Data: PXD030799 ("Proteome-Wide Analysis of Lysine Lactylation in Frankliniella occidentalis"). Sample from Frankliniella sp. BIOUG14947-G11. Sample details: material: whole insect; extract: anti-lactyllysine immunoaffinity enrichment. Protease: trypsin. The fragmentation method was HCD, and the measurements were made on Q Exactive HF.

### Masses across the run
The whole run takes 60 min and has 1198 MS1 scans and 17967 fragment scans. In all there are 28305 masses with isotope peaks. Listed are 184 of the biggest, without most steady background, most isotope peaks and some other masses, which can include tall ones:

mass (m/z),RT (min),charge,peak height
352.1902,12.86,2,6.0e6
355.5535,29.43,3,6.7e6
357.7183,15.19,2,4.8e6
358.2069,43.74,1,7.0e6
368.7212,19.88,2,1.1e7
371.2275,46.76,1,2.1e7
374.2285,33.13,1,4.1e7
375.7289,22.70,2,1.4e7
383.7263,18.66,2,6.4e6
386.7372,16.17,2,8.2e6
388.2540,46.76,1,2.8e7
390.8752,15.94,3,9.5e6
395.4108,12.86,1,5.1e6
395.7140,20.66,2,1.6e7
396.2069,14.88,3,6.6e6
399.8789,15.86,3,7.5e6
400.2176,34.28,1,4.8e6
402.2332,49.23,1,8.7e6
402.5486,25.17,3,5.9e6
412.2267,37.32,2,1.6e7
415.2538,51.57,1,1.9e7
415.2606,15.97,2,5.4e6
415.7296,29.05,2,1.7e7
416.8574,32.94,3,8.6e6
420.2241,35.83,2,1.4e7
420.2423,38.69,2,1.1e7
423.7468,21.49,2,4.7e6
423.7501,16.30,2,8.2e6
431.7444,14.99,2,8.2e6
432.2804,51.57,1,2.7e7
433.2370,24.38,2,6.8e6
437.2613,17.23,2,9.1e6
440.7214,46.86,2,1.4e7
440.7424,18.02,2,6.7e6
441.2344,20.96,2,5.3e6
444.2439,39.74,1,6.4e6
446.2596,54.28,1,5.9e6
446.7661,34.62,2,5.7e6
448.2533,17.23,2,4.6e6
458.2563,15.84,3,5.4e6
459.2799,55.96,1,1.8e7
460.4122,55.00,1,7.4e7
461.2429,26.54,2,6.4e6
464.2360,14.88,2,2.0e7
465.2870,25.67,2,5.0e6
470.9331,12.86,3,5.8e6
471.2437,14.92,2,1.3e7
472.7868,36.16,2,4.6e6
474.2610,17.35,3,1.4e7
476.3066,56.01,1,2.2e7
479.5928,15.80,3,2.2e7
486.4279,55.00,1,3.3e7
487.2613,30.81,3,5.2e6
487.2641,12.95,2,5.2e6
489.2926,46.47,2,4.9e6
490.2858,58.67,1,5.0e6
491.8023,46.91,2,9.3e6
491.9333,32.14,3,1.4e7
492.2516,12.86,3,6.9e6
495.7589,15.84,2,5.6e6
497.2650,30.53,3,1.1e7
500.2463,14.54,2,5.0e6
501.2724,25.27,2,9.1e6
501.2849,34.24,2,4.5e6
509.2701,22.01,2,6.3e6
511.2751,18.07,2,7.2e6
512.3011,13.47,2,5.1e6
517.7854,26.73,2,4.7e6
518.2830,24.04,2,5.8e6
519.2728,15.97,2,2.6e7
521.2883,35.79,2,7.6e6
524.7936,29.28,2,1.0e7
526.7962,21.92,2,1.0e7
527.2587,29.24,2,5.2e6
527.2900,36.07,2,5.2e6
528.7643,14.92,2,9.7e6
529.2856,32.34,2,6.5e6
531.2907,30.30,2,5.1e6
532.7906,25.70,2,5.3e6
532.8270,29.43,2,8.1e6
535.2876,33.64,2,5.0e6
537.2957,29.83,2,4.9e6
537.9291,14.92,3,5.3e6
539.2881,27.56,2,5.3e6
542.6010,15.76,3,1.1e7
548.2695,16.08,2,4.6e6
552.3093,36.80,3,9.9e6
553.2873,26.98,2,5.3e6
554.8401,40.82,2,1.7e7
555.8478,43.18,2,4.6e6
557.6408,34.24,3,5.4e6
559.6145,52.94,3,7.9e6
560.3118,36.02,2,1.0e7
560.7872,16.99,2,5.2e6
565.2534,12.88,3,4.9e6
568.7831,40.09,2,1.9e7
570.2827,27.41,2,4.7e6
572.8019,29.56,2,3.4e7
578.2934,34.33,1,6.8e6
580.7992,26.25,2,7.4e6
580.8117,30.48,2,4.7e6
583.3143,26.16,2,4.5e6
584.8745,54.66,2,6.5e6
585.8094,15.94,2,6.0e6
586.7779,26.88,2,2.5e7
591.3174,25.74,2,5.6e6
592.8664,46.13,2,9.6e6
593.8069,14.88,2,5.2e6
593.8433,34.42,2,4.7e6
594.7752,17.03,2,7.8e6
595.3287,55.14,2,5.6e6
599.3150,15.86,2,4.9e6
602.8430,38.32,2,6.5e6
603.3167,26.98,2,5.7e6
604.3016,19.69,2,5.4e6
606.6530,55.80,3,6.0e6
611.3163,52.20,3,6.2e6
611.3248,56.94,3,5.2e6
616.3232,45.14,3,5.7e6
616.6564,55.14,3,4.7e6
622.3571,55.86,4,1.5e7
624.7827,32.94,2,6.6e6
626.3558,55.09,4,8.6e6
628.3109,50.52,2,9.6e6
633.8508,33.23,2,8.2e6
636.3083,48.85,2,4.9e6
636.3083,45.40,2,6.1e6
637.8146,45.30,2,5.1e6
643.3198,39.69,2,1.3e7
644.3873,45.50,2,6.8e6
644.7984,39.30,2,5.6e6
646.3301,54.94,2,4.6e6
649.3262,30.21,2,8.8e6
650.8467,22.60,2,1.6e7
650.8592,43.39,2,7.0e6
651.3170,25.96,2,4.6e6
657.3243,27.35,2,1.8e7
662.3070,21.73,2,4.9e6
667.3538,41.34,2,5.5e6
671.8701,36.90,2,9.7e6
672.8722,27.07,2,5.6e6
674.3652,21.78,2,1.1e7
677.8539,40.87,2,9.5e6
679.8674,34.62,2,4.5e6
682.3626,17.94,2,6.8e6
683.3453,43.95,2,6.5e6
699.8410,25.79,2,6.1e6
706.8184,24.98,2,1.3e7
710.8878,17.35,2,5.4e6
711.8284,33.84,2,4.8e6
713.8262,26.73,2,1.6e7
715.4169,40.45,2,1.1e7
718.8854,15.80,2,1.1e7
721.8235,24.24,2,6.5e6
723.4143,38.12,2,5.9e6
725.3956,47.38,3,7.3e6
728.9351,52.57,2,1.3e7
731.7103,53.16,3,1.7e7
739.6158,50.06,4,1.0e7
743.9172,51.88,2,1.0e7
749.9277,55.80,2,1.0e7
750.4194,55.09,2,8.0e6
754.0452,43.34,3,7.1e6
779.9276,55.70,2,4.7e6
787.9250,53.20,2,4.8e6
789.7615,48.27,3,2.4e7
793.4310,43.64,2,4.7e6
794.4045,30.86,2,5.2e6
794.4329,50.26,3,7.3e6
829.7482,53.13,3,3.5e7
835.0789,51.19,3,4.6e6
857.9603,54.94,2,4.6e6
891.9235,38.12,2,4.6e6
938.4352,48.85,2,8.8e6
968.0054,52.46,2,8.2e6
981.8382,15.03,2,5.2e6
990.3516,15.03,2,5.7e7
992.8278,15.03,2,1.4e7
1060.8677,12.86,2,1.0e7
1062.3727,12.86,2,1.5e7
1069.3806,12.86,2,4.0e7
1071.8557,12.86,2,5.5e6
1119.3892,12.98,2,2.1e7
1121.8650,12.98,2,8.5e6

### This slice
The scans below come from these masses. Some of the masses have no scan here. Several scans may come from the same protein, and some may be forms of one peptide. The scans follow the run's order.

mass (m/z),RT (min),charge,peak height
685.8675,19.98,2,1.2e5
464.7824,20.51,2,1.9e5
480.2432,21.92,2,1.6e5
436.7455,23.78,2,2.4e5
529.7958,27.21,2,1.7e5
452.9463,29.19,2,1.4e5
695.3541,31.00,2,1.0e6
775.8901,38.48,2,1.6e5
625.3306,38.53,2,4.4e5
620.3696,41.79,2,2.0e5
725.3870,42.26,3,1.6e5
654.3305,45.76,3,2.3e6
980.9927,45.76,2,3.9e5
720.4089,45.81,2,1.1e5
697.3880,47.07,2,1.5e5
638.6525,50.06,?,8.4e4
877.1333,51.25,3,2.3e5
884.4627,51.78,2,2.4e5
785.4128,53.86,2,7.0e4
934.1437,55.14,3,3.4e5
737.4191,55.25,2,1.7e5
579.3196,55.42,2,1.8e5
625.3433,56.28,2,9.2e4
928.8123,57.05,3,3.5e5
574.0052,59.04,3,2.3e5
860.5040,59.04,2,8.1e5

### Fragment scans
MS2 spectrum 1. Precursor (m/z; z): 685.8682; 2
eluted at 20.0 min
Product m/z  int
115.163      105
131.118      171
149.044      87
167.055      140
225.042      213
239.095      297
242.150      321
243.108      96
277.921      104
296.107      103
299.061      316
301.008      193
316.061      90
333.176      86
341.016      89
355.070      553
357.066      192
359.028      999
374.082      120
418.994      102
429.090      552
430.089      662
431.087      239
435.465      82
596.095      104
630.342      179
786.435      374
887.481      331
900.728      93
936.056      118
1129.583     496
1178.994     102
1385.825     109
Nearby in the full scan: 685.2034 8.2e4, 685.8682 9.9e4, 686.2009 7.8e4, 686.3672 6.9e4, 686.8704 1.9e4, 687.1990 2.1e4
Fragment annotation:
m/z 333.176: y_3 +GEK
m/z 630.342: y_5 +PK[+72.0211]
m/z 786.435: y_7 +VG
m/z 887.481: y_8 +T
m/z 1129.583: y_10 +NQ
m/z 242.150: b_2 +LQ
Candidates:
#1 LQNQTVGPK[+72.0211]GEK | 40%
From: Mitochondrial glutamate carrier 2 (LOC113212112, A0A6J1T766, Frankliniella occidentalis), if the peptide is right

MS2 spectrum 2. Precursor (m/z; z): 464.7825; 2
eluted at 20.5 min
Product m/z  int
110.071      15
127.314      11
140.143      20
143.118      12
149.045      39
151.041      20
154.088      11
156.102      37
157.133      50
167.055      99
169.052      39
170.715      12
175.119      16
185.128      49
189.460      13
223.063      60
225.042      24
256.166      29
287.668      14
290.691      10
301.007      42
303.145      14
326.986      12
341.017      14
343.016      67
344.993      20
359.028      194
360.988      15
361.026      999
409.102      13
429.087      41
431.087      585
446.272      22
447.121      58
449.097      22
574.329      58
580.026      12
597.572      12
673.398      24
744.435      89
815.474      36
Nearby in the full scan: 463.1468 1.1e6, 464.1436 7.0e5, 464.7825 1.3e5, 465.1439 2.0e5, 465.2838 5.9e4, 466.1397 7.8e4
Fragment annotation:
m/z 175.119: y_1 +R
m/z 446.272: y_3 +K[+72.0211]A
m/z 574.329: y_4 +Q
m/z 287.668: y_4++
m/z 673.398: y_5 +V
m/z 744.435: y_6 +A
m/z 815.474: y_7 +A
m/z 185.128: b_2 +LA
m/z 256.166: b_3 +A
m/z 157.133: a_2
Candidates:
#1 LAAVQK[+72.0211]AR | 40%
From: Importin subunit alpha (LOC113217419, A0A6J1TK28, Frankliniella occidentalis), if the peptide is right

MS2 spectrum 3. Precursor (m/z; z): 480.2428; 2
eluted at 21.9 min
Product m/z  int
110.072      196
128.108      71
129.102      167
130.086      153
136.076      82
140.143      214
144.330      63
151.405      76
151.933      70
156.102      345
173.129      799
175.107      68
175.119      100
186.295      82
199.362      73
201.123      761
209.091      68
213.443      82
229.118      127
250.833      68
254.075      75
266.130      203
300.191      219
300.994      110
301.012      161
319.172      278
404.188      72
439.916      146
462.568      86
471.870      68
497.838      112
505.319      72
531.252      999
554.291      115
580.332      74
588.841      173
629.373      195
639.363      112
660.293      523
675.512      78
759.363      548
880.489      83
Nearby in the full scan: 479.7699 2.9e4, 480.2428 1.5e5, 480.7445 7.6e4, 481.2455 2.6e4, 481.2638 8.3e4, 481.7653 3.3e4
Fragment annotation:
m/z 175.119: y_1 +R
m/z 319.172: y_3 +GS
m/z 531.252: y_5 +PD
m/z 266.130: y_5++
m/z 660.293: y_6 +E
m/z 759.363: y_7 +V
m/z 201.123: b_2 +SL
m/z 300.191: b_3 +V
m/z 209.091: y_4-NH3++
m/z 173.129: a_2
m/z 229.118: int(VE)
Candidates:
#1 SLVEPDGSR | 99%
From: Cuticle protein (KUF71_015219, A0AAE1LP62, Frankliniella fusca)

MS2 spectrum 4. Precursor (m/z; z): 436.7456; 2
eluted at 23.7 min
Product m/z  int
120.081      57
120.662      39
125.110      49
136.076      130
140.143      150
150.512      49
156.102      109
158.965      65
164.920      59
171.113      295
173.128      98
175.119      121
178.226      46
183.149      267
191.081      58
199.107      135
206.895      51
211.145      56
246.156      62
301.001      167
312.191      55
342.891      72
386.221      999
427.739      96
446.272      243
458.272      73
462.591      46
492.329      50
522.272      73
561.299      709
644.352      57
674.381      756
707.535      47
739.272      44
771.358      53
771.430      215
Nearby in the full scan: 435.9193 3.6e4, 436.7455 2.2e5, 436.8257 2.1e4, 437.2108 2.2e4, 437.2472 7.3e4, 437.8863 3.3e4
Fragment annotation:
m/z 175.119: y_1 +R
m/z 246.156: y_2 +A
m/z 446.272: y_3 +K[+72.0211]
m/z 561.299: y_4 +D
m/z 674.381: y_5 +L
m/z 771.430: y_6 +P
m/z 386.221: y_6++
m/z 199.107: b_2 +TP
m/z 312.191: b_3 +L
m/z 171.113: a_2
m/z 427.739: prec-H2O++
m/z 183.149: int(PL-CO)
m/z 211.145: int(PL)
Candidates:
#1 TPLDK[+72.0211]AR | 90%
From: E3 ubiquitin-protein ligase (LOC113208484, A0A9C6X7T8, Frankliniella occidentalis)

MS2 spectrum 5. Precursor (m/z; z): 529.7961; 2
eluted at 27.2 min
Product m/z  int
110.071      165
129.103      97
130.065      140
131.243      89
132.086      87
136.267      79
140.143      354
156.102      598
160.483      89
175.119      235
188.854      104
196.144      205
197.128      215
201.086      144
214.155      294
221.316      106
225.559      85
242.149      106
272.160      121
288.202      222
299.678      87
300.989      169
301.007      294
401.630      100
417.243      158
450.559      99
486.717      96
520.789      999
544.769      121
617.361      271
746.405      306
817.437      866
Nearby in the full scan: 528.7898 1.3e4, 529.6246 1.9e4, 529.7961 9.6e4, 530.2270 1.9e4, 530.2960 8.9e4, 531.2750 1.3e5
Fragment annotation:
m/z 175.119: y_1 +R
m/z 288.202: y_2 +L
m/z 417.243: y_3 +E
m/z 617.361: y_4 +K[+72.0211]
m/z 746.405: y_5 +E
m/z 817.437: y_6 +A
m/z 242.149: b_2 +QI
m/z 214.155: a_2
m/z 520.789: prec-H2O++
m/z 201.086: int(AE)
Candidates:
#1 QIAEK[+72.0211]ELR | 90%
From: Retinaldehyde-binding protein 1 (LOC113208641, A0A6J1SL96, Frankliniella occidentalis)

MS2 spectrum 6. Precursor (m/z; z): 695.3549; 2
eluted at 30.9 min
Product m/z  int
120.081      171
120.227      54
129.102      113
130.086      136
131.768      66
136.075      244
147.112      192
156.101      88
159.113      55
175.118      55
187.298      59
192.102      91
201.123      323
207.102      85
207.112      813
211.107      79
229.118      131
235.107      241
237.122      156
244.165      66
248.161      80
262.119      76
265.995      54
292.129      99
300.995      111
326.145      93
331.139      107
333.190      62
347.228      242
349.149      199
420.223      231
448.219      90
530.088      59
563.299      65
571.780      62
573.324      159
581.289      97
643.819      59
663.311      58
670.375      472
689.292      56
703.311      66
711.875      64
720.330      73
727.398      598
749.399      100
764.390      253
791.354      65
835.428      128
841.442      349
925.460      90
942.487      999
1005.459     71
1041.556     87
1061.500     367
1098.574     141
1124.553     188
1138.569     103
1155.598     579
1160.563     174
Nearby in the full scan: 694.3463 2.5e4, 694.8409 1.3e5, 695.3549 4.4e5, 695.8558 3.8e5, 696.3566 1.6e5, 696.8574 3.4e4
Fragment annotation:
m/z 147.112: y_1 +K
m/z 347.228: y_2 +K[+72.0211]
m/z 573.324: y_4 +PE
m/z 670.375: y_5 +P
m/z 727.398: y_6 +G
m/z 841.442: y_7 +N
m/z 942.487: y_8 +T
m/z 1041.556: y_9 +V
m/z 1098.574: y_10 +G
m/z 1155.598: y_11 +G
m/z 235.107: b_2 +SF
m/z 292.129: b_3 +G
m/z 349.149: b_4 +G
m/z 448.219: b_5 +V
m/z 663.311: b_7 +TN
m/z 720.330: b_8 +G
m/z 129.102: y_1-H2O
m/z 130.086: y_1-NH3
m/z 925.460: y_8-NH3
m/z 1138.569: y_11-NH3
m/z 331.139: b_4-H2O
m/z 207.112: a_2
m/z 420.223: a_5
m/z 201.123: int(VT)
m/z 262.119: int(FGG)
m/z 120.081: immonium F
Candidates:
#1 SFGGVTNGPPEK[+72.0211]K | 90%
From: Very long-chain specific acyl-CoA dehydrogenase, mitochondrial (LOC113203933, A0A6J1S0V4, Frankliniella occidentalis)

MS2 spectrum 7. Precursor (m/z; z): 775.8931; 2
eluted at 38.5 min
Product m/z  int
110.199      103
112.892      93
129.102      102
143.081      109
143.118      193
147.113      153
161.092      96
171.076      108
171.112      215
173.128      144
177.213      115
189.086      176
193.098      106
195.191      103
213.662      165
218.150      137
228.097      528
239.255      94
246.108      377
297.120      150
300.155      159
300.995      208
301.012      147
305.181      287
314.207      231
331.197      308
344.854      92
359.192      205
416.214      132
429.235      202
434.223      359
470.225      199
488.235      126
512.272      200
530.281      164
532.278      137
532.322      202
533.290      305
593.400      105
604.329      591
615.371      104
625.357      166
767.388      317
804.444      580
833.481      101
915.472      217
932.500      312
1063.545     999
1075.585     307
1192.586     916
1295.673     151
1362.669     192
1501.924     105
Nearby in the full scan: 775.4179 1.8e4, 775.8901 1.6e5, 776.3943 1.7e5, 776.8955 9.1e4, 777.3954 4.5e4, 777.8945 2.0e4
Fragment annotation:
m/z 147.113: y_1 +K
m/z 218.150: y_2 +A
m/z 305.181: y_3 +S
m/z 434.223: y_4 +E
m/z 533.290: y_5 +V
m/z 604.329: y_6 +A
m/z 804.444: y_7 +K[+72.0211]
m/z 932.500: y_8 +Q
m/z 1063.545: y_9 +M
m/z 532.278: y_9++
m/z 1192.586: y_10 +E
m/z 189.086: b_2 +ST
m/z 246.108: b_3 +G
m/z 359.192: b_4 +L
m/z 488.235: b_5 +E
m/z 129.102: y_1-H2O
m/z 416.214: y_4-H2O
m/z 915.472: y_8-NH3
m/z 171.076: b_2-H2O
m/z 228.097: b_3-H2O
m/z 470.225: b_5-H2O
m/z 161.092: a_2
m/z 331.197: a_4
m/z 143.118: int(GL-CO)
m/z 171.112: int(GL)
m/z 300.155: int(GLE)
Candidates:
#1 STGLEMQK[+72.0211]AVESAK | 90%
From: Probable methylmalonate-semialdehyde/malonate-semialdehyde dehydrogenase [acylating], mitochondrial (LOC113205238, A0A6J1SBD6, Frankliniella occidentalis)

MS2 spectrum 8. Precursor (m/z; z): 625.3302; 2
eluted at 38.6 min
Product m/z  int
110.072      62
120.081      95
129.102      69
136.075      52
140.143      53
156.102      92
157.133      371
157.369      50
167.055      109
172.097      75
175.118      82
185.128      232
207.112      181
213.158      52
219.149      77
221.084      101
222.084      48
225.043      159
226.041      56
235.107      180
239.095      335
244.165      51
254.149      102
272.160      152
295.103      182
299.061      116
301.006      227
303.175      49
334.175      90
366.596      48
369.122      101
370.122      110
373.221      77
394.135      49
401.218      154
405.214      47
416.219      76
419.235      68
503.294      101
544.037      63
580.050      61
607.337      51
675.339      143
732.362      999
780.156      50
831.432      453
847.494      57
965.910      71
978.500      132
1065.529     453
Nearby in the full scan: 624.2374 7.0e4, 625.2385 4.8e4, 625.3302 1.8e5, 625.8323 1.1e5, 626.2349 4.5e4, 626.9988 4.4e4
Fragment annotation:
m/z 175.118: y_1 +R
m/z 303.175: y_3 +AG
m/z 503.294: y_4 +K[+72.0211]
m/z 675.339: y_6 +GD
m/z 732.362: y_7 +G
m/z 831.432: y_8 +V
m/z 416.219: y_8++
m/z 978.500: y_9 +F
m/z 1065.529: y_10 +S
m/z 185.128: b_2 +AI
m/z 272.160: b_3 +S
m/z 254.149: b_3-H2O
m/z 401.218: b_4-H2O
m/z 157.133: a_2
m/z 244.165: a_3
m/z 207.112: int(SF-CO)
m/z 235.107: int(SF)
m/z 334.175: int(SFV)
m/z 120.081: immonium F
Candidates:
#1 AISFVGGDK[+72.0211]AGR | 90%
From: Probable methylmalonate-semialdehyde/malonate-semialdehyde dehydrogenase [acylating], mitochondrial (LOC113205238, A0A6J1SBD6, Frankliniella occidentalis)

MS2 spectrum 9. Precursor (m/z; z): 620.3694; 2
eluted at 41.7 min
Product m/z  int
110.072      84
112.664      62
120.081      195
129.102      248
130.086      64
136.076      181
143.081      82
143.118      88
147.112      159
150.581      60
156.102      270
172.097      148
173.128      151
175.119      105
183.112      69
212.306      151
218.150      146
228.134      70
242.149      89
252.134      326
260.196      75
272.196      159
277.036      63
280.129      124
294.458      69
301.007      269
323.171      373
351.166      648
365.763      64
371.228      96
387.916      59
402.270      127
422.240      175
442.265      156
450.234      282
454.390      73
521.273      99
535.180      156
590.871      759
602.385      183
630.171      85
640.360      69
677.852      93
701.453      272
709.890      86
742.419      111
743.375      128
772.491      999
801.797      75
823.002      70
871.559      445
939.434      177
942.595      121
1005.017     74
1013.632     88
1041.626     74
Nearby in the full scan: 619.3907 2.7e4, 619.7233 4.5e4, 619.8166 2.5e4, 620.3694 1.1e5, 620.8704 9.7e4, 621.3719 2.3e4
Fragment annotation:
m/z 147.112: y_1 +K
m/z 218.150: y_2 +A
m/z 602.385: y_5 +K[+86.0368]AV
m/z 701.453: y_6 +V
m/z 772.491: y_7 +A
m/z 871.559: y_8 +V
m/z 942.595: y_9 +A
m/z 1013.632: y_10 +A
m/z 129.102: y_1-H2O
m/z 130.086: y_1-NH3
m/z 371.228: y_4-NH3
m/z 280.129: b_3-H2O
m/z 351.166: b_4-H2O
m/z 450.234: b_5-H2O
m/z 521.273: b_6-H2O
m/z 242.149: int(AAV)
Candidates:
#1 EPAAVAVK[+86.0368]AVAK | 90%
From: a variant or close relative of Cuticle protein (KUF71_015219, A0AAE1LP62, Frankliniella fusca)

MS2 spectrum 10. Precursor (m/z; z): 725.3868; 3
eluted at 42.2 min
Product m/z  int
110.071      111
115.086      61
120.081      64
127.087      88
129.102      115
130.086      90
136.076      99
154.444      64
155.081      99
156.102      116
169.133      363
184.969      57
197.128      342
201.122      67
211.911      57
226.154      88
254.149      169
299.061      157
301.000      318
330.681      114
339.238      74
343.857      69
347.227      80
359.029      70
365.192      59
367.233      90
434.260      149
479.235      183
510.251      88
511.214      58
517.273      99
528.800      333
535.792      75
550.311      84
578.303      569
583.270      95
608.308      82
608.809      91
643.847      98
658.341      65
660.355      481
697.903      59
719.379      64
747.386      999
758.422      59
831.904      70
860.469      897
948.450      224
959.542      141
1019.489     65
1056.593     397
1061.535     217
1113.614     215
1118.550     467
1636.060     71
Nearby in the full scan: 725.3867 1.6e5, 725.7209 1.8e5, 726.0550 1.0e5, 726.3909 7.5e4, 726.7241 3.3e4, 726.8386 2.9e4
Fragment annotation:
m/z 347.227: y_2 +K[+72.0211]K
m/z 434.260: y_3 +S
m/z 660.355: y_5 +PE
m/z 330.681: y_5++
m/z 747.386: y_6 +S
m/z 860.469: y_7 +I
m/z 959.542: y_8 +V
m/z 1056.593: y_9 +P
m/z 528.800: y_9++
m/z 1113.614: y_10 +G
m/z 479.235: b_5
m/z 578.303: b_6 +V
m/z 948.450: b_10
m/z 1061.535: b_11 +L
m/z 1118.550: b_12 +G
m/z 608.308: b_13++ +P
m/z 129.102: y_1-H2O
m/z 130.086: y_1-NH3
m/z 365.192: y_6-H2O++
m/z 550.311: a_6
m/z 719.379: prec-H2O+++
m/z 127.087: int(PG-CO)
m/z 155.081: int(PG)
m/z 169.133: int(VP-CO)
m/z 197.128: int(VP)
m/z 201.122: int(IS)
m/z 254.149: int(VPG)
m/z 367.233: int(LGPV)
m/z 110.071: immonium H
m/z 608.809: b_13++ M+1
Candidates:
#1 VNAGHVPGTDLGPVISPESK[+72.0211]K | 90%
From: Probable methylmalonate-semialdehyde/malonate-semialdehyde dehydrogenase [acylating], mitochondrial (LOC113205238, A0A6J1SBD6, Frankliniella occidentalis)

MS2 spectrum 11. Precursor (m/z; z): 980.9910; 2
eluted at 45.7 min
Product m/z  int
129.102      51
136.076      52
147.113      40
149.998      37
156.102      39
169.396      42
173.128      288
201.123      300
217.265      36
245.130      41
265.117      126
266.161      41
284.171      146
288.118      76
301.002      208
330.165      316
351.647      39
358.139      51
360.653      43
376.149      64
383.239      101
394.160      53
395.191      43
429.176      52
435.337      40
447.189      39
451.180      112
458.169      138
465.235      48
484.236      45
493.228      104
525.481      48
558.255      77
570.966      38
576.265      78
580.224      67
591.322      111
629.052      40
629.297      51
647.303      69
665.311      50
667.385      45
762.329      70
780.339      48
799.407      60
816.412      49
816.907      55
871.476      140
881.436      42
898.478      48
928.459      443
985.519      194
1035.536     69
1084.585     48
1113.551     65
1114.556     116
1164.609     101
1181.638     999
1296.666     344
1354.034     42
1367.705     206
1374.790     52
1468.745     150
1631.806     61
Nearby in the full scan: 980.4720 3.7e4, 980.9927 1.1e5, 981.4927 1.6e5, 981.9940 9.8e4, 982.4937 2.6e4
Fragment annotation:
m/z 147.113: y_1 +K
m/z 284.171: y_2 +H
m/z 383.239: y_3 +V
m/z 667.385: y_6 +NAV
m/z 871.476: y_8 +GF
m/z 985.519: y_9 +N
m/z 1084.585: y_10 +V
m/z 1181.638: y_11 +P
m/z 591.322: y_11++
m/z 1296.666: y_12 +D
m/z 1367.705: y_13 +A
m/z 1468.745: y_14 +T
m/z 1631.806: y_15 +Y
m/z 816.412: y_15++
m/z 201.123: b_2 +TV
m/z 330.165: b_3 +E
m/z 493.228: b_4 +Y
m/z 665.311: b_6 +TA
m/z 780.339: b_7 +D
m/z 129.102: y_1-H2O
m/z 266.161: y_2-H2O
m/z 1164.609: y_11-NH3
m/z 576.265: b_5-H2O
m/z 647.303: b_6-H2O
m/z 762.329: b_7-H2O
m/z 173.128: a_2
m/z 465.235: a_4
m/z 265.117: int(YT)
m/z 288.118: int(TAD)
m/z 376.149: int(EYT-H2O)
m/z 394.160: int(EYT)
m/z 451.180: int(YTAD)
m/z 136.076: immonium Y
m/z 816.907: y_15++ M+1
Candidates:
#1 TVEYTADPVNGFNAVVHK | 99%
From: Cuticle protein (KUF71_015219, A0AAE1LP62, Frankliniella fusca)

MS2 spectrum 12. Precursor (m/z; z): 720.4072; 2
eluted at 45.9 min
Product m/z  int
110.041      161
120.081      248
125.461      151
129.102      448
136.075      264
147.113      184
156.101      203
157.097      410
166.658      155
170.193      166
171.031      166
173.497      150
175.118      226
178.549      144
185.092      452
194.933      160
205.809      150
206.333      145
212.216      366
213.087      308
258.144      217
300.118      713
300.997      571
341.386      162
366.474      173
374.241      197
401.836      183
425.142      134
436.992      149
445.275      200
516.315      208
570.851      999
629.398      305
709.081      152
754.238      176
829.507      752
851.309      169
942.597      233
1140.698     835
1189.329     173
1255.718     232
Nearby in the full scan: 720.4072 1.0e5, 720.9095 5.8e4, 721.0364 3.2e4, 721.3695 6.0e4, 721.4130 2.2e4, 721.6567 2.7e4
Fragment annotation:
m/z 147.113: y_1 +K
m/z 374.241: y_3 +VQ
m/z 445.275: y_4 +A
m/z 516.315: y_5 +A
m/z 629.398: y_6 +L
m/z 829.507: y_7 +K[+72.0211]
m/z 942.597: y_8 +I
m/z 1140.698: y_10 +PT
m/z 570.851: y_10++
m/z 1255.718: y_11 +D
m/z 185.092: b_2 +SP
m/z 300.118: b_3 +D
m/z 129.102: y_1-H2O
m/z 258.144: y_2-NH3
m/z 157.097: a_2
m/z 213.087: int(PD)
Candidates:
#1 SPDPTIK[+72.0211]LAAVQK | 90%
From: Importin subunit alpha (LOC113217419, A0A6J1TK28, Frankliniella occidentalis)

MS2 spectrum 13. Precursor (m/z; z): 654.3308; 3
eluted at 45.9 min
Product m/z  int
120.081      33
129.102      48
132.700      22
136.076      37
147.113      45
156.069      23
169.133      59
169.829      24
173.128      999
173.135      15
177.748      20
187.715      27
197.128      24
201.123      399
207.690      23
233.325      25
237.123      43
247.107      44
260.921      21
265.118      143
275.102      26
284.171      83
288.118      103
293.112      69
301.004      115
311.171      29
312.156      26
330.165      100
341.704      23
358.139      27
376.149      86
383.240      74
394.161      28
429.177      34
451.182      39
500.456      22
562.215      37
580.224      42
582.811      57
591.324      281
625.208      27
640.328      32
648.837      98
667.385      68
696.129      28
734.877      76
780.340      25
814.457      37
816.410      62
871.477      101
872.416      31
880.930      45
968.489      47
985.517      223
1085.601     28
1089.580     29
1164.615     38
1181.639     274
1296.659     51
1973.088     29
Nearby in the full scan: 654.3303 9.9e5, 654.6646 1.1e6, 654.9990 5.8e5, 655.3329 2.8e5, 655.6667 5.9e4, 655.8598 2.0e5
The same neutral mass as scan 11, in a different charge state and at about the same time. The peaks in common include that scan's y_3, y_6, y_8, y_9, y_11, y_11++, y_12 and y_15++.
Fragment annotation:
m/z 147.113: y_1 +K
m/z 284.171: y_2 +H
m/z 383.240: y_3 +V
m/z 667.385: y_6 +NAV
m/z 814.457: y_7 +F
m/z 871.477: y_8 +G
m/z 985.517: y_9 +N
m/z 1181.639: y_11 +PV
m/z 591.324: y_11++
m/z 1296.659: y_12 +D
m/z 648.837: y_12++
m/z 734.877: y_14++ +TA
m/z 816.410: y_15++ +Y
m/z 880.930: y_16++ +E
m/z 201.123: b_2 +TV
m/z 330.165: b_3 +E
m/z 780.340: b_7
m/z 129.102: y_1-H2O
m/z 968.489: y_9-NH3
m/z 1164.615: y_11-NH3
m/z 582.811: y_11-NH3++
m/z 640.328: y_12-NH3++
m/z 872.416: y_16-NH3++
m/z 312.156: b_3-H2O
m/z 173.128: a_2
m/z 169.133: int(PV-CO)
m/z 197.128: int(PV)
m/z 237.123: int(YT-CO)
m/z 247.107: int(YT-H2O)
m/z 265.118: int(YT)
m/z 275.102: int(EY-H2O)
m/z 288.118: int(TAD)
m/z 293.112: int(EY)
m/z 311.171: int(PVN)
m/z 376.149: int(EYT-H2O)
m/z 394.161: int(EYT)
m/z 451.182: int(YTAD)
m/z 120.081: immonium F
m/z 136.076: immonium Y
Candidates:
#1 TVEYTADPVNGFNAVVHK | 99%
From: Cuticle protein (KUF71_015219, A0AAE1LP62, Frankliniella fusca)

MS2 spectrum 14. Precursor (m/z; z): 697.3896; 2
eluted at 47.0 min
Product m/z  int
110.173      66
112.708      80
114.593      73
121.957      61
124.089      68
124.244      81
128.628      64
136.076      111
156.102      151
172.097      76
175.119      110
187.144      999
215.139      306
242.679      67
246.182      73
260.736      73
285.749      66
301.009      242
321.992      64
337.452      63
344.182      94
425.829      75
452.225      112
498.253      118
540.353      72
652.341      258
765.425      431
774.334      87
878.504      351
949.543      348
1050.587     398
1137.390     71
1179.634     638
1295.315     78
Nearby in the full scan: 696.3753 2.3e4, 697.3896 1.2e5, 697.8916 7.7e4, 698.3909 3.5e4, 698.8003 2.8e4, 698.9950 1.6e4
Fragment annotation:
m/z 175.119: y_1 +R
m/z 452.225: y_3 +YN
m/z 652.341: y_4 +K[+72.0211]
m/z 765.425: y_5 +I
m/z 878.504: y_6 +L
m/z 949.543: y_7 +A
m/z 1050.587: y_8 +T
m/z 1179.634: y_9 +E
m/z 215.139: b_2 +TI
m/z 344.182: b_3 +E
m/z 498.253: b_5-H2O
m/z 187.144: a_2
m/z 136.076: immonium Y
Candidates:
#1 TIETALIK[+72.0211]YNR | 90%
From: Very long-chain specific acyl-CoA dehydrogenase, mitochondrial (LOC113203933, A0A6J1S0V4, Frankliniella occidentalis)

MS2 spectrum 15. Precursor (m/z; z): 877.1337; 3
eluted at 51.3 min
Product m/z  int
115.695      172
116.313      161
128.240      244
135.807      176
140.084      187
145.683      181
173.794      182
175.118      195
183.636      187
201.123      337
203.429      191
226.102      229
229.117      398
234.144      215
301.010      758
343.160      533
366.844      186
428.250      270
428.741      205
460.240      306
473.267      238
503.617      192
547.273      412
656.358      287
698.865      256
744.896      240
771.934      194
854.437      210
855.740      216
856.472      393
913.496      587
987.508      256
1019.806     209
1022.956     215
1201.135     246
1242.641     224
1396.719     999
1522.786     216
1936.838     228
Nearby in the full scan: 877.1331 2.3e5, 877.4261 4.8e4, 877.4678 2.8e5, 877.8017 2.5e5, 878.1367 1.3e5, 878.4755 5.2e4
Fragment annotation:
m/z 234.144: y_2 +SK
m/z 460.240: y_4 +PE
m/z 547.273: y_5 +S
m/z 856.472: y_8 +PVI
m/z 428.741: y_8++
m/z 913.496: y_9 +G
m/z 1242.641: y_12 +TDL
m/z 1396.719: y_14 +PG
m/z 698.865: y_14++
m/z 987.508: y_20++
m/z 1201.135: y_23++ +NLK[+72.0211]
m/z 229.117: b_2 +VE
m/z 343.160: b_3 +N
m/z 656.358: b_5 +LK[+72.0211]
m/z 744.896: b_14++
m/z 201.123: a_2
m/z 428.250: int(NLK[+72.0211])
Candidates:
#1 VENLK[+72.0211]VNAGHVPGTDLGPVISPESK | 40%
From: Probable methylmalonate-semialdehyde/malonate-semialdehyde dehydrogenase [acylating], mitochondrial (LOC113205238, A0A6J1SBD6, Frankliniella occidentalis), if the peptide is right

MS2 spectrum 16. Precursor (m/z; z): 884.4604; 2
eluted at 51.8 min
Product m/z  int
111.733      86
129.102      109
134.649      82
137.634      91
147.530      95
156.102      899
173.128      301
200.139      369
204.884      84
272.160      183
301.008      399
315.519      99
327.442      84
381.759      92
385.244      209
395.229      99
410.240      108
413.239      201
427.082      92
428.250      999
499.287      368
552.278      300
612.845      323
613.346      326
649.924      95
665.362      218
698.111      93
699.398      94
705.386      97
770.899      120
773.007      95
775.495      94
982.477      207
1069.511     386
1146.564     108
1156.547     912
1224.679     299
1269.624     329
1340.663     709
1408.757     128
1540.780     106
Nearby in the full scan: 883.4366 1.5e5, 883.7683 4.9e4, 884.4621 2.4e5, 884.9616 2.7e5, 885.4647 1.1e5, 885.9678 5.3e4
Fragment annotation:
m/z 552.278: y_5
m/z 665.362: y_6 +L
m/z 982.477: y_9 +STE
m/z 1069.511: y_10 +S
m/z 1156.547: y_11 +S
m/z 1269.624: y_12 +L
m/z 1340.663: y_13 +A
m/z 1540.780: y_14 +K[+72.0211]
m/z 770.899: y_14++
m/z 428.250: b_3 +NLK[+72.0211]
m/z 499.287: b_4 +A
m/z 699.398: b_6 +LS
m/z 129.102: y_1-H2O
m/z 410.240: b_3-H2O
m/z 200.139: a_2
m/z 272.160: int(K[+72.0211]A)
m/z 385.244: int(LK[+72.0211]A)
Candidates:
#1 NLK[+72.0211]ALSSSTELGNFSK | 90%
From: Very long-chain specific acyl-CoA dehydrogenase, mitochondrial (LOC113203933, A0A6J1S0V4, Frankliniella occidentalis)

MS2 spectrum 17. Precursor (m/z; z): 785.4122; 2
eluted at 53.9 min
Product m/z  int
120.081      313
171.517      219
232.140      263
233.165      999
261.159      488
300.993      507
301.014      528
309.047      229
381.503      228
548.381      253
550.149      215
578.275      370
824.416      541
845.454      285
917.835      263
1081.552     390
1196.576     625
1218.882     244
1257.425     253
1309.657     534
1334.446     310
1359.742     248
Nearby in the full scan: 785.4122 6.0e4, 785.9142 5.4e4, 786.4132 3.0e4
Fragment annotation:
m/z 578.275: y_5
m/z 824.416: y_7 +FV
m/z 1081.552: y_9 +GK[+72.0211]
m/z 1196.576: y_10 +D
m/z 1309.657: y_11 +I
m/z 261.159: b_2 +LF
m/z 233.165: a_2
m/z 120.081: immonium F
Candidates:
#1 LFIDGK[+72.0211]FVESNTK | 40%
From: Probable methylmalonate-semialdehyde/malonate-semialdehyde dehydrogenase [acylating], mitochondrial (LOC113205238, A0A6J1SBD6, Frankliniella occidentalis), if the peptide is right

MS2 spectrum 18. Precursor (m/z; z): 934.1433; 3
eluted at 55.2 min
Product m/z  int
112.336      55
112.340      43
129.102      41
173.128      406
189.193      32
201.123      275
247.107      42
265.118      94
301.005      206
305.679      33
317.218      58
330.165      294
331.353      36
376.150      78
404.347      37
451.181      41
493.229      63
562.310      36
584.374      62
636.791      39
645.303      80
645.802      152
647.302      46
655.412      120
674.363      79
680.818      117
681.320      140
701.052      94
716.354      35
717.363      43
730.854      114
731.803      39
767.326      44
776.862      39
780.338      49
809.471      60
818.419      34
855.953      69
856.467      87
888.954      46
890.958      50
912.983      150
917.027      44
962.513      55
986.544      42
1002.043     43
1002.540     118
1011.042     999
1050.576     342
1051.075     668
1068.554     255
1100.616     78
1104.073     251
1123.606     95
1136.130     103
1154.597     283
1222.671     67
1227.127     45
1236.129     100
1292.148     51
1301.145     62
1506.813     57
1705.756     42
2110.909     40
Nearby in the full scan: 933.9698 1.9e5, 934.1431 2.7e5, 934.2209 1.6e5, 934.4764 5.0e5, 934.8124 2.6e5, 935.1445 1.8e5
Fragment annotation:
m/z 317.218: y_3 +AVK
m/z 584.374: y_6 +PAV
m/z 655.412: y_7 +A
m/z 201.123: b_2 +TV
m/z 330.165: b_3 +E
m/z 493.229: b_4 +Y
m/z 780.338: b_7 +TAD
m/z 129.102: y_1-H2O
m/z 1227.127: y_23-NH3++
m/z 647.302: b_6-H2O
m/z 173.128: a_2
Candidates:
#1 TVEYTADPVN[+0.9840]GFNAVVHK[+86.0368]DAPAVAVK isolated at M+1 | 30%
#2 TVEYTADPVNGFN[+0.9840]AVVHK[+86.0368]DAPAVAVK isolated at M+1 | 5%
From: Cuticle protein (KUF71_015219, A0AAE1LP62, Frankliniella fusca), if the peptide is right

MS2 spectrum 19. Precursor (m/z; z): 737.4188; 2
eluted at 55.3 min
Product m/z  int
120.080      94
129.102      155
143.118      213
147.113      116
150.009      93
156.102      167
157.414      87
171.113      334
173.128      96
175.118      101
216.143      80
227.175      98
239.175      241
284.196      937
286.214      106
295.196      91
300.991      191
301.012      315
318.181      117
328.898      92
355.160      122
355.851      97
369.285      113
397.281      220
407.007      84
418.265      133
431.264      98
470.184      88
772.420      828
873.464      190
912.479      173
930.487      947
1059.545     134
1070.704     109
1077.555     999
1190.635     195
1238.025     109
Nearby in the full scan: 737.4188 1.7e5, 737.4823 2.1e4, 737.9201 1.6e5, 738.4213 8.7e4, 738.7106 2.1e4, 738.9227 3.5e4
Fragment annotation:
m/z 147.113: y_1 +K
m/z 418.265: y_3 +K[+72.0211]A
m/z 772.420: y_6 +PEQ
m/z 873.464: y_7 +T
m/z 930.487: y_8 +G
m/z 1077.555: y_9 +F
m/z 1190.635: y_10 +L
m/z 171.113: b_2 +GI
m/z 284.196: b_3 +L
m/z 397.281: b_4 +L
m/z 129.102: y_1-H2O
m/z 912.479: y_8-H2O
m/z 1059.545: y_9-H2O
m/z 143.118: a_2
m/z 369.285: a_4
m/z 227.175: int(IL)
m/z 318.181: int(LFG)
m/z 355.160: int(PEQ)
m/z 431.264: int(LLFG)
m/z 120.080: immonium F
Candidates:
#1 GILLFGTPEQK[+72.0211]AK | 90%
From: Very long-chain specific acyl-CoA dehydrogenase, mitochondrial (LOC113203933, A0A6J1S0V4, Frankliniella occidentalis)

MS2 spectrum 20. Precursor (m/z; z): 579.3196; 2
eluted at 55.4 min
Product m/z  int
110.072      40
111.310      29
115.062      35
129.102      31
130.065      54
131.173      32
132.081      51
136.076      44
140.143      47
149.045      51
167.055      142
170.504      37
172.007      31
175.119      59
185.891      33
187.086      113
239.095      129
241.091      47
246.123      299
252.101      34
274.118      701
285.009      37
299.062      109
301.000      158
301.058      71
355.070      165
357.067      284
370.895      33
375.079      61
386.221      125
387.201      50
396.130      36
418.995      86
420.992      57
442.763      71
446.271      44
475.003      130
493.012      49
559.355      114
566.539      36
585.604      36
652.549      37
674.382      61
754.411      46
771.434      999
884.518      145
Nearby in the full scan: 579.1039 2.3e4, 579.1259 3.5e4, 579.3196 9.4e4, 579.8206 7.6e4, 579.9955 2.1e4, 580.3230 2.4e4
Fragment annotation:
m/z 175.119: y_1 +R
m/z 446.271: y_3 +K[+72.0211]A
m/z 559.355: y_4 +L
m/z 674.382: y_5 +D
m/z 771.434: y_6 +P
m/z 386.221: y_6++
m/z 884.518: y_7 +L
m/z 442.763: y_7++
m/z 274.118: b_2 +SW
m/z 387.201: b_3 +L
m/z 754.411: y_6-NH3
m/z 246.123: a_2
Candidates:
#1 SWLPDLK[+72.0211]AR | 90%
From: Probable methylmalonate-semialdehyde/malonate-semialdehyde dehydrogenase [acylating], mitochondrial (LOC113205238, A0A6J1SBD6, Frankliniella occidentalis)

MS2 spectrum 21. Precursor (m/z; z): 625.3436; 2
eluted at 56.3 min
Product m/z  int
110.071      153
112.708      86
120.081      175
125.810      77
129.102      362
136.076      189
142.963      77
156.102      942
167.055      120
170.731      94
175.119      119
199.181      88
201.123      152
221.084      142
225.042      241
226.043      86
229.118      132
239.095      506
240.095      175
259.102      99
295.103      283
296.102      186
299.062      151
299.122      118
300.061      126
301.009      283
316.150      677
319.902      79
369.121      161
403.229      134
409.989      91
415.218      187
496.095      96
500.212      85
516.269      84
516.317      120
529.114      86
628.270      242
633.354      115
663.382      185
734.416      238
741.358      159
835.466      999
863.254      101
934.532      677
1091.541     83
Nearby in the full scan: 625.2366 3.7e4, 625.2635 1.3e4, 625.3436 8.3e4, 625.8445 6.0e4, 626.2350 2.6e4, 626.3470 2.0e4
Fragment annotation:
m/z 175.119: y_1 +R
m/z 403.229: y_3 +VE
m/z 516.317: y_4 +I
m/z 663.382: y_5 +F
m/z 734.416: y_6 +A
m/z 835.466: y_7 +T
m/z 934.532: y_8 +V
m/z 316.150: b_2 +DK[+72.0211]
m/z 415.218: b_3 +V
m/z 516.269: b_4 +T
m/z 299.122: b_2-NH3
m/z 120.081: immonium F
Candidates:
#1 DK[+72.0211]VTAFIVER | 90%
From: Very long-chain specific acyl-CoA dehydrogenase, mitochondrial (LOC113203933, A0A6J1S0V4, Frankliniella occidentalis)

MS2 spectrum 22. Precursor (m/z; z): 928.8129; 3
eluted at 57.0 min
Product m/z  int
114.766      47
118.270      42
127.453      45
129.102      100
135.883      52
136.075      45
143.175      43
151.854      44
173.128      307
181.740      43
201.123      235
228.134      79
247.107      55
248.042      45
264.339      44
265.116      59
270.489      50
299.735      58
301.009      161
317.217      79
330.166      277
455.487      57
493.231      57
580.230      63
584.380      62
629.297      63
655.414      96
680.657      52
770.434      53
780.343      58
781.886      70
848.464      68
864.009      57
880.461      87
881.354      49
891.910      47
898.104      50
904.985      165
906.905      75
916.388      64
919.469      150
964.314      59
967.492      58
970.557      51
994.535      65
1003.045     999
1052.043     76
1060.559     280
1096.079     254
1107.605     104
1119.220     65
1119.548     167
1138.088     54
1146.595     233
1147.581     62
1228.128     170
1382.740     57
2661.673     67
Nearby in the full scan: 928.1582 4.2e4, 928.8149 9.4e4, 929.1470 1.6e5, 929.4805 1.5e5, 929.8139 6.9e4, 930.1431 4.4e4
Relative to scan 13, this peptide measures about 823.45 Da heavier. Shared peaks include scan 13's b_2, b_3 and b_7. Shifted by that mass, divided by the ion's charge: scan 13's y_1 to 970.557 (y_9 here), y_2 to 1107.605 (y_10 here), y_11++ to 1003.045 (y_19++ here), y_12++ to 1060.559 (y_20++ here), y_14++ to 1146.595 (y_22++ here).
Fragment annotation:
m/z 317.217: y_3 +AVK
m/z 584.380: y_6 +PAV
m/z 655.414: y_7 +A
m/z 770.434: y_8 +D
m/z 970.557: y_9 +K[+72.0211]
m/z 1107.605: y_10 +H
m/z 904.985: y_17++
m/z 1003.045: y_19++ +PV
m/z 1060.559: y_20++ +D
m/z 1096.079: y_21++ +A
m/z 1146.595: y_22++ +T
m/z 1228.128: y_23++ +Y
m/z 201.123: b_2 +TV
m/z 330.166: b_3 +E
m/z 493.231: b_4 +Y
m/z 780.343: b_7 +TAD
m/z 129.102: y_1-H2O
m/z 994.535: y_19-NH3++
m/z 1052.043: y_20-NH3++
m/z 1138.088: y_22-NH3++
m/z 173.128: a_2
m/z 247.107: int(YT-H2O)
m/z 265.116: int(YT)
m/z 136.075: immonium Y
Candidates:
#1 TVEYTADPVNGFNAVVHK[+72.0211]DAPAVAVK | 90%
From: Cuticle protein (KUF71_015219, A0AAE1LP62, Frankliniella fusca)

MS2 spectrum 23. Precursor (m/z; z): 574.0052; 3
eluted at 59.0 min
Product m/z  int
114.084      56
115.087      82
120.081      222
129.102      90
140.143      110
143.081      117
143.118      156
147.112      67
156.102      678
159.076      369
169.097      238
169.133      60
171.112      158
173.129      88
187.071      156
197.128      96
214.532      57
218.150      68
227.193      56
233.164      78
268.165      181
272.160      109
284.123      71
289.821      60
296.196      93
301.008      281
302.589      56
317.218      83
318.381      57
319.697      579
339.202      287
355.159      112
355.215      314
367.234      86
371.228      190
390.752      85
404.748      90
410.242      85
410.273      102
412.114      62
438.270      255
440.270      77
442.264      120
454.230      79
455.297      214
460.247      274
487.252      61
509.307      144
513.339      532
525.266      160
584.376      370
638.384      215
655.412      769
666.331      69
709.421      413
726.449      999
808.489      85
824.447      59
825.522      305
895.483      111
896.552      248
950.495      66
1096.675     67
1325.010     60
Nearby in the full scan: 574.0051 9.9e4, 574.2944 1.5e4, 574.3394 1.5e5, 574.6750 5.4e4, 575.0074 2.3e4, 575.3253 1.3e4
Fragment annotation:
m/z 147.112: y_1 +K
m/z 218.150: y_2 +A
m/z 317.218: y_3 +V
m/z 513.339: y_5 +PV
m/z 584.376: y_6 +A
m/z 655.412: y_7 +A
m/z 726.449: y_8 +A
m/z 825.522: y_9 +V
m/z 896.552: y_10 +A
m/z 1096.675: y_11 +K[+72.0211]
m/z 187.071: b_2 +DA
m/z 284.123: b_3 +P
m/z 355.159: b_4 +A
m/z 454.230: b_5 +V
m/z 525.266: b_6 +A
m/z 824.447: b_8 +VK[+72.0211]
m/z 895.483: b_9 +A
m/z 129.102: y_1-H2O
m/z 638.384: y_7-NH3
m/z 319.697: y_7-NH3++
m/z 709.421: y_8-NH3
m/z 355.215: y_8-NH3++
m/z 808.489: y_9-NH3
m/z 404.748: y_9-NH3++
m/z 440.270: y_10-NH3++
m/z 159.076: a_2
m/z 115.087: int(AA-CO)
m/z 143.081: int(AA)
m/z 143.118: int(AV-CO)
m/z 169.097: int(AP)
m/z 169.133: int(PV-CO)
m/z 171.112: int(AV)
m/z 197.128: int(PV)
m/z 268.165: int(PAV)
m/z 272.160: int(K[+72.0211]A)
m/z 296.196: int(PVV)
m/z 339.202: int(APAV)
m/z 367.234: int(APVV)
m/z 371.228: int(AVK[+72.0211])
m/z 438.270: int(PAVAV)
m/z 442.264: int(AVK[+72.0211]A)
Candidates:
#1 DAPAVAVK[+72.0211]AVAAAPVVAK | 90%
From: Cuticle protein (KUF71_015219, A0AAE1LP62, Frankliniella fusca)

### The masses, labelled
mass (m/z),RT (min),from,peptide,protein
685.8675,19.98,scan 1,LQNQTVGPK[+72.0211]GEK (only a guess),"Mitochondrial glutamate carrier 2 (A0A6J1T766), if the peptide is right"
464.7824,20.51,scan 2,LAAVQK[+72.0211]AR (only a guess),"Importin subunit alpha (A0A6J1TK28), if the peptide is right"
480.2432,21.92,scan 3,SLVEPDGSR,Cuticle protein (A0AAE1LP62)
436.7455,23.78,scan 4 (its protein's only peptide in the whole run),TPLDK[+72.0211]AR,E3 ubiquitin-protein ligase (A0A9C6X7T8) (rests on one peptide)
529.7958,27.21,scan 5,QIAEK[+72.0211]ELR,Retinaldehyde-binding protein 1 (A0A6J1SL96)
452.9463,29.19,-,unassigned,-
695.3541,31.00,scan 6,SFGGVTNGPPEK[+72.0211]K,"Very long-chain specific acyl-CoA dehydrogenase, mitochondrial (A0A6J1S0V4)"
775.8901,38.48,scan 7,STGLEMQK[+72.0211]AVESAK,"Probable methylmalonate-semialdehyde/malonate-semialdehyde dehydrogenase [acylating], mitochondrial (A0A6J1SBD6)"
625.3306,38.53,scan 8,AISFVGGDK[+72.0211]AGR,"Probable methylmalonate-semialdehyde/malonate-semialdehyde dehydrogenase [acylating], mitochondrial (A0A6J1SBD6)"
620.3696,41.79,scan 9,EPAAVAVK[+86.0368]AVAK,a variant or close relative of Cuticle protein (A0AAE1LP62)
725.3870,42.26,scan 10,VNAGHVPGTDLGPVISPESK[+72.0211]K,"Probable methylmalonate-semialdehyde/malonate-semialdehyde dehydrogenase [acylating], mitochondrial (A0A6J1SBD6)"
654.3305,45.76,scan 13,TVEYTADPVNGFNAVVHK,Cuticle protein (A0AAE1LP62)
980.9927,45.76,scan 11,TVEYTADPVNGFNAVVHK,Cuticle protein (A0AAE1LP62)
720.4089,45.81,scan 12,SPDPTIK[+72.0211]LAAVQK,Importin subunit alpha (A0A6J1TK28)
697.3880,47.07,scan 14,TIETALIK[+72.0211]YNR,"Very long-chain specific acyl-CoA dehydrogenase, mitochondrial (A0A6J1S0V4)"
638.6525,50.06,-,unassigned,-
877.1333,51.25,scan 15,VENLK[+72.0211]VNAGHVPGTDLGPVISPESK (only a guess),"Probable methylmalonate-semialdehyde/malonate-semialdehyde dehydrogenase [acylating], mitochondrial (A0A6J1SBD6), if the peptide is right"
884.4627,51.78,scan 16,NLK[+72.0211]ALSSSTELGNFSK,"Very long-chain specific acyl-CoA dehydrogenase, mitochondrial (A0A6J1S0V4)"
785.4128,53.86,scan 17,LFIDGK[+72.0211]FVESNTK (only a guess),"Probable methylmalonate-semialdehyde/malonate-semialdehyde dehydrogenase [acylating], mitochondrial (A0A6J1SBD6), if the peptide is right"
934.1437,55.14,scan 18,TVEYTADPVN[+0.9840]GFNAVVHK[+86.0368]DAPAVAVK isolated at M+1 (only a guess),"Cuticle protein (A0AAE1LP62), if the peptide is right"
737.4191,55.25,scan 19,GILLFGTPEQK[+72.0211]AK,"Very long-chain specific acyl-CoA dehydrogenase, mitochondrial (A0A6J1S0V4)"
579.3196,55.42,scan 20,SWLPDLK[+72.0211]AR,"Probable methylmalonate-semialdehyde/malonate-semialdehyde dehydrogenase [acylating], mitochondrial (A0A6J1SBD6)"
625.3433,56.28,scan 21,DK[+72.0211]VTAFIVER,"Very long-chain specific acyl-CoA dehydrogenase, mitochondrial (A0A6J1S0V4)"
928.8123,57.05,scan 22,TVEYTADPVNGFNAVVHK[+72.0211]DAPAVAVK,Cuticle protein (A0AAE1LP62)
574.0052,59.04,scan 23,DAPAVAVK[+72.0211]AVAAAPVVAK,Cuticle protein (A0AAE1LP62)
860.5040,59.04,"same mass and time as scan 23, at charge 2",DAPAVAVK[+72.0211]AVAAAPVVAK,Cuticle protein (A0AAE1LP62)

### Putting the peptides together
- Scans 3, 9, 11, 13, 22 and 23: 5 peptides of Cuticle protein (KUF71_015219, A0AAE1LP62, Frankliniella fusca) or of its close relatives. Scan 18 may belong here too.
- Scans 6, 14, 16, 19 and 21: 5 peptides of Very long-chain specific acyl-CoA dehydrogenase, mitochondrial (LOC113203933, A0A6J1S0V4, Frankliniella occidentalis). These scans cover residues 170-182, 259-281, 528-538 and 599-614 of its 636 residues.
- Scans 7, 8, 10 and 20: 4 peptides of Probable methylmalonate-semialdehyde/malonate-semialdehyde dehydrogenase [acylating], mitochondrial (LOC113205238, A0A6J1SBD6, Frankliniella occidentalis). These scans cover residues 66-79, 248-259, 323-331 and 337-357 of its 526 residues. Scans 15 and 17 may belong here too.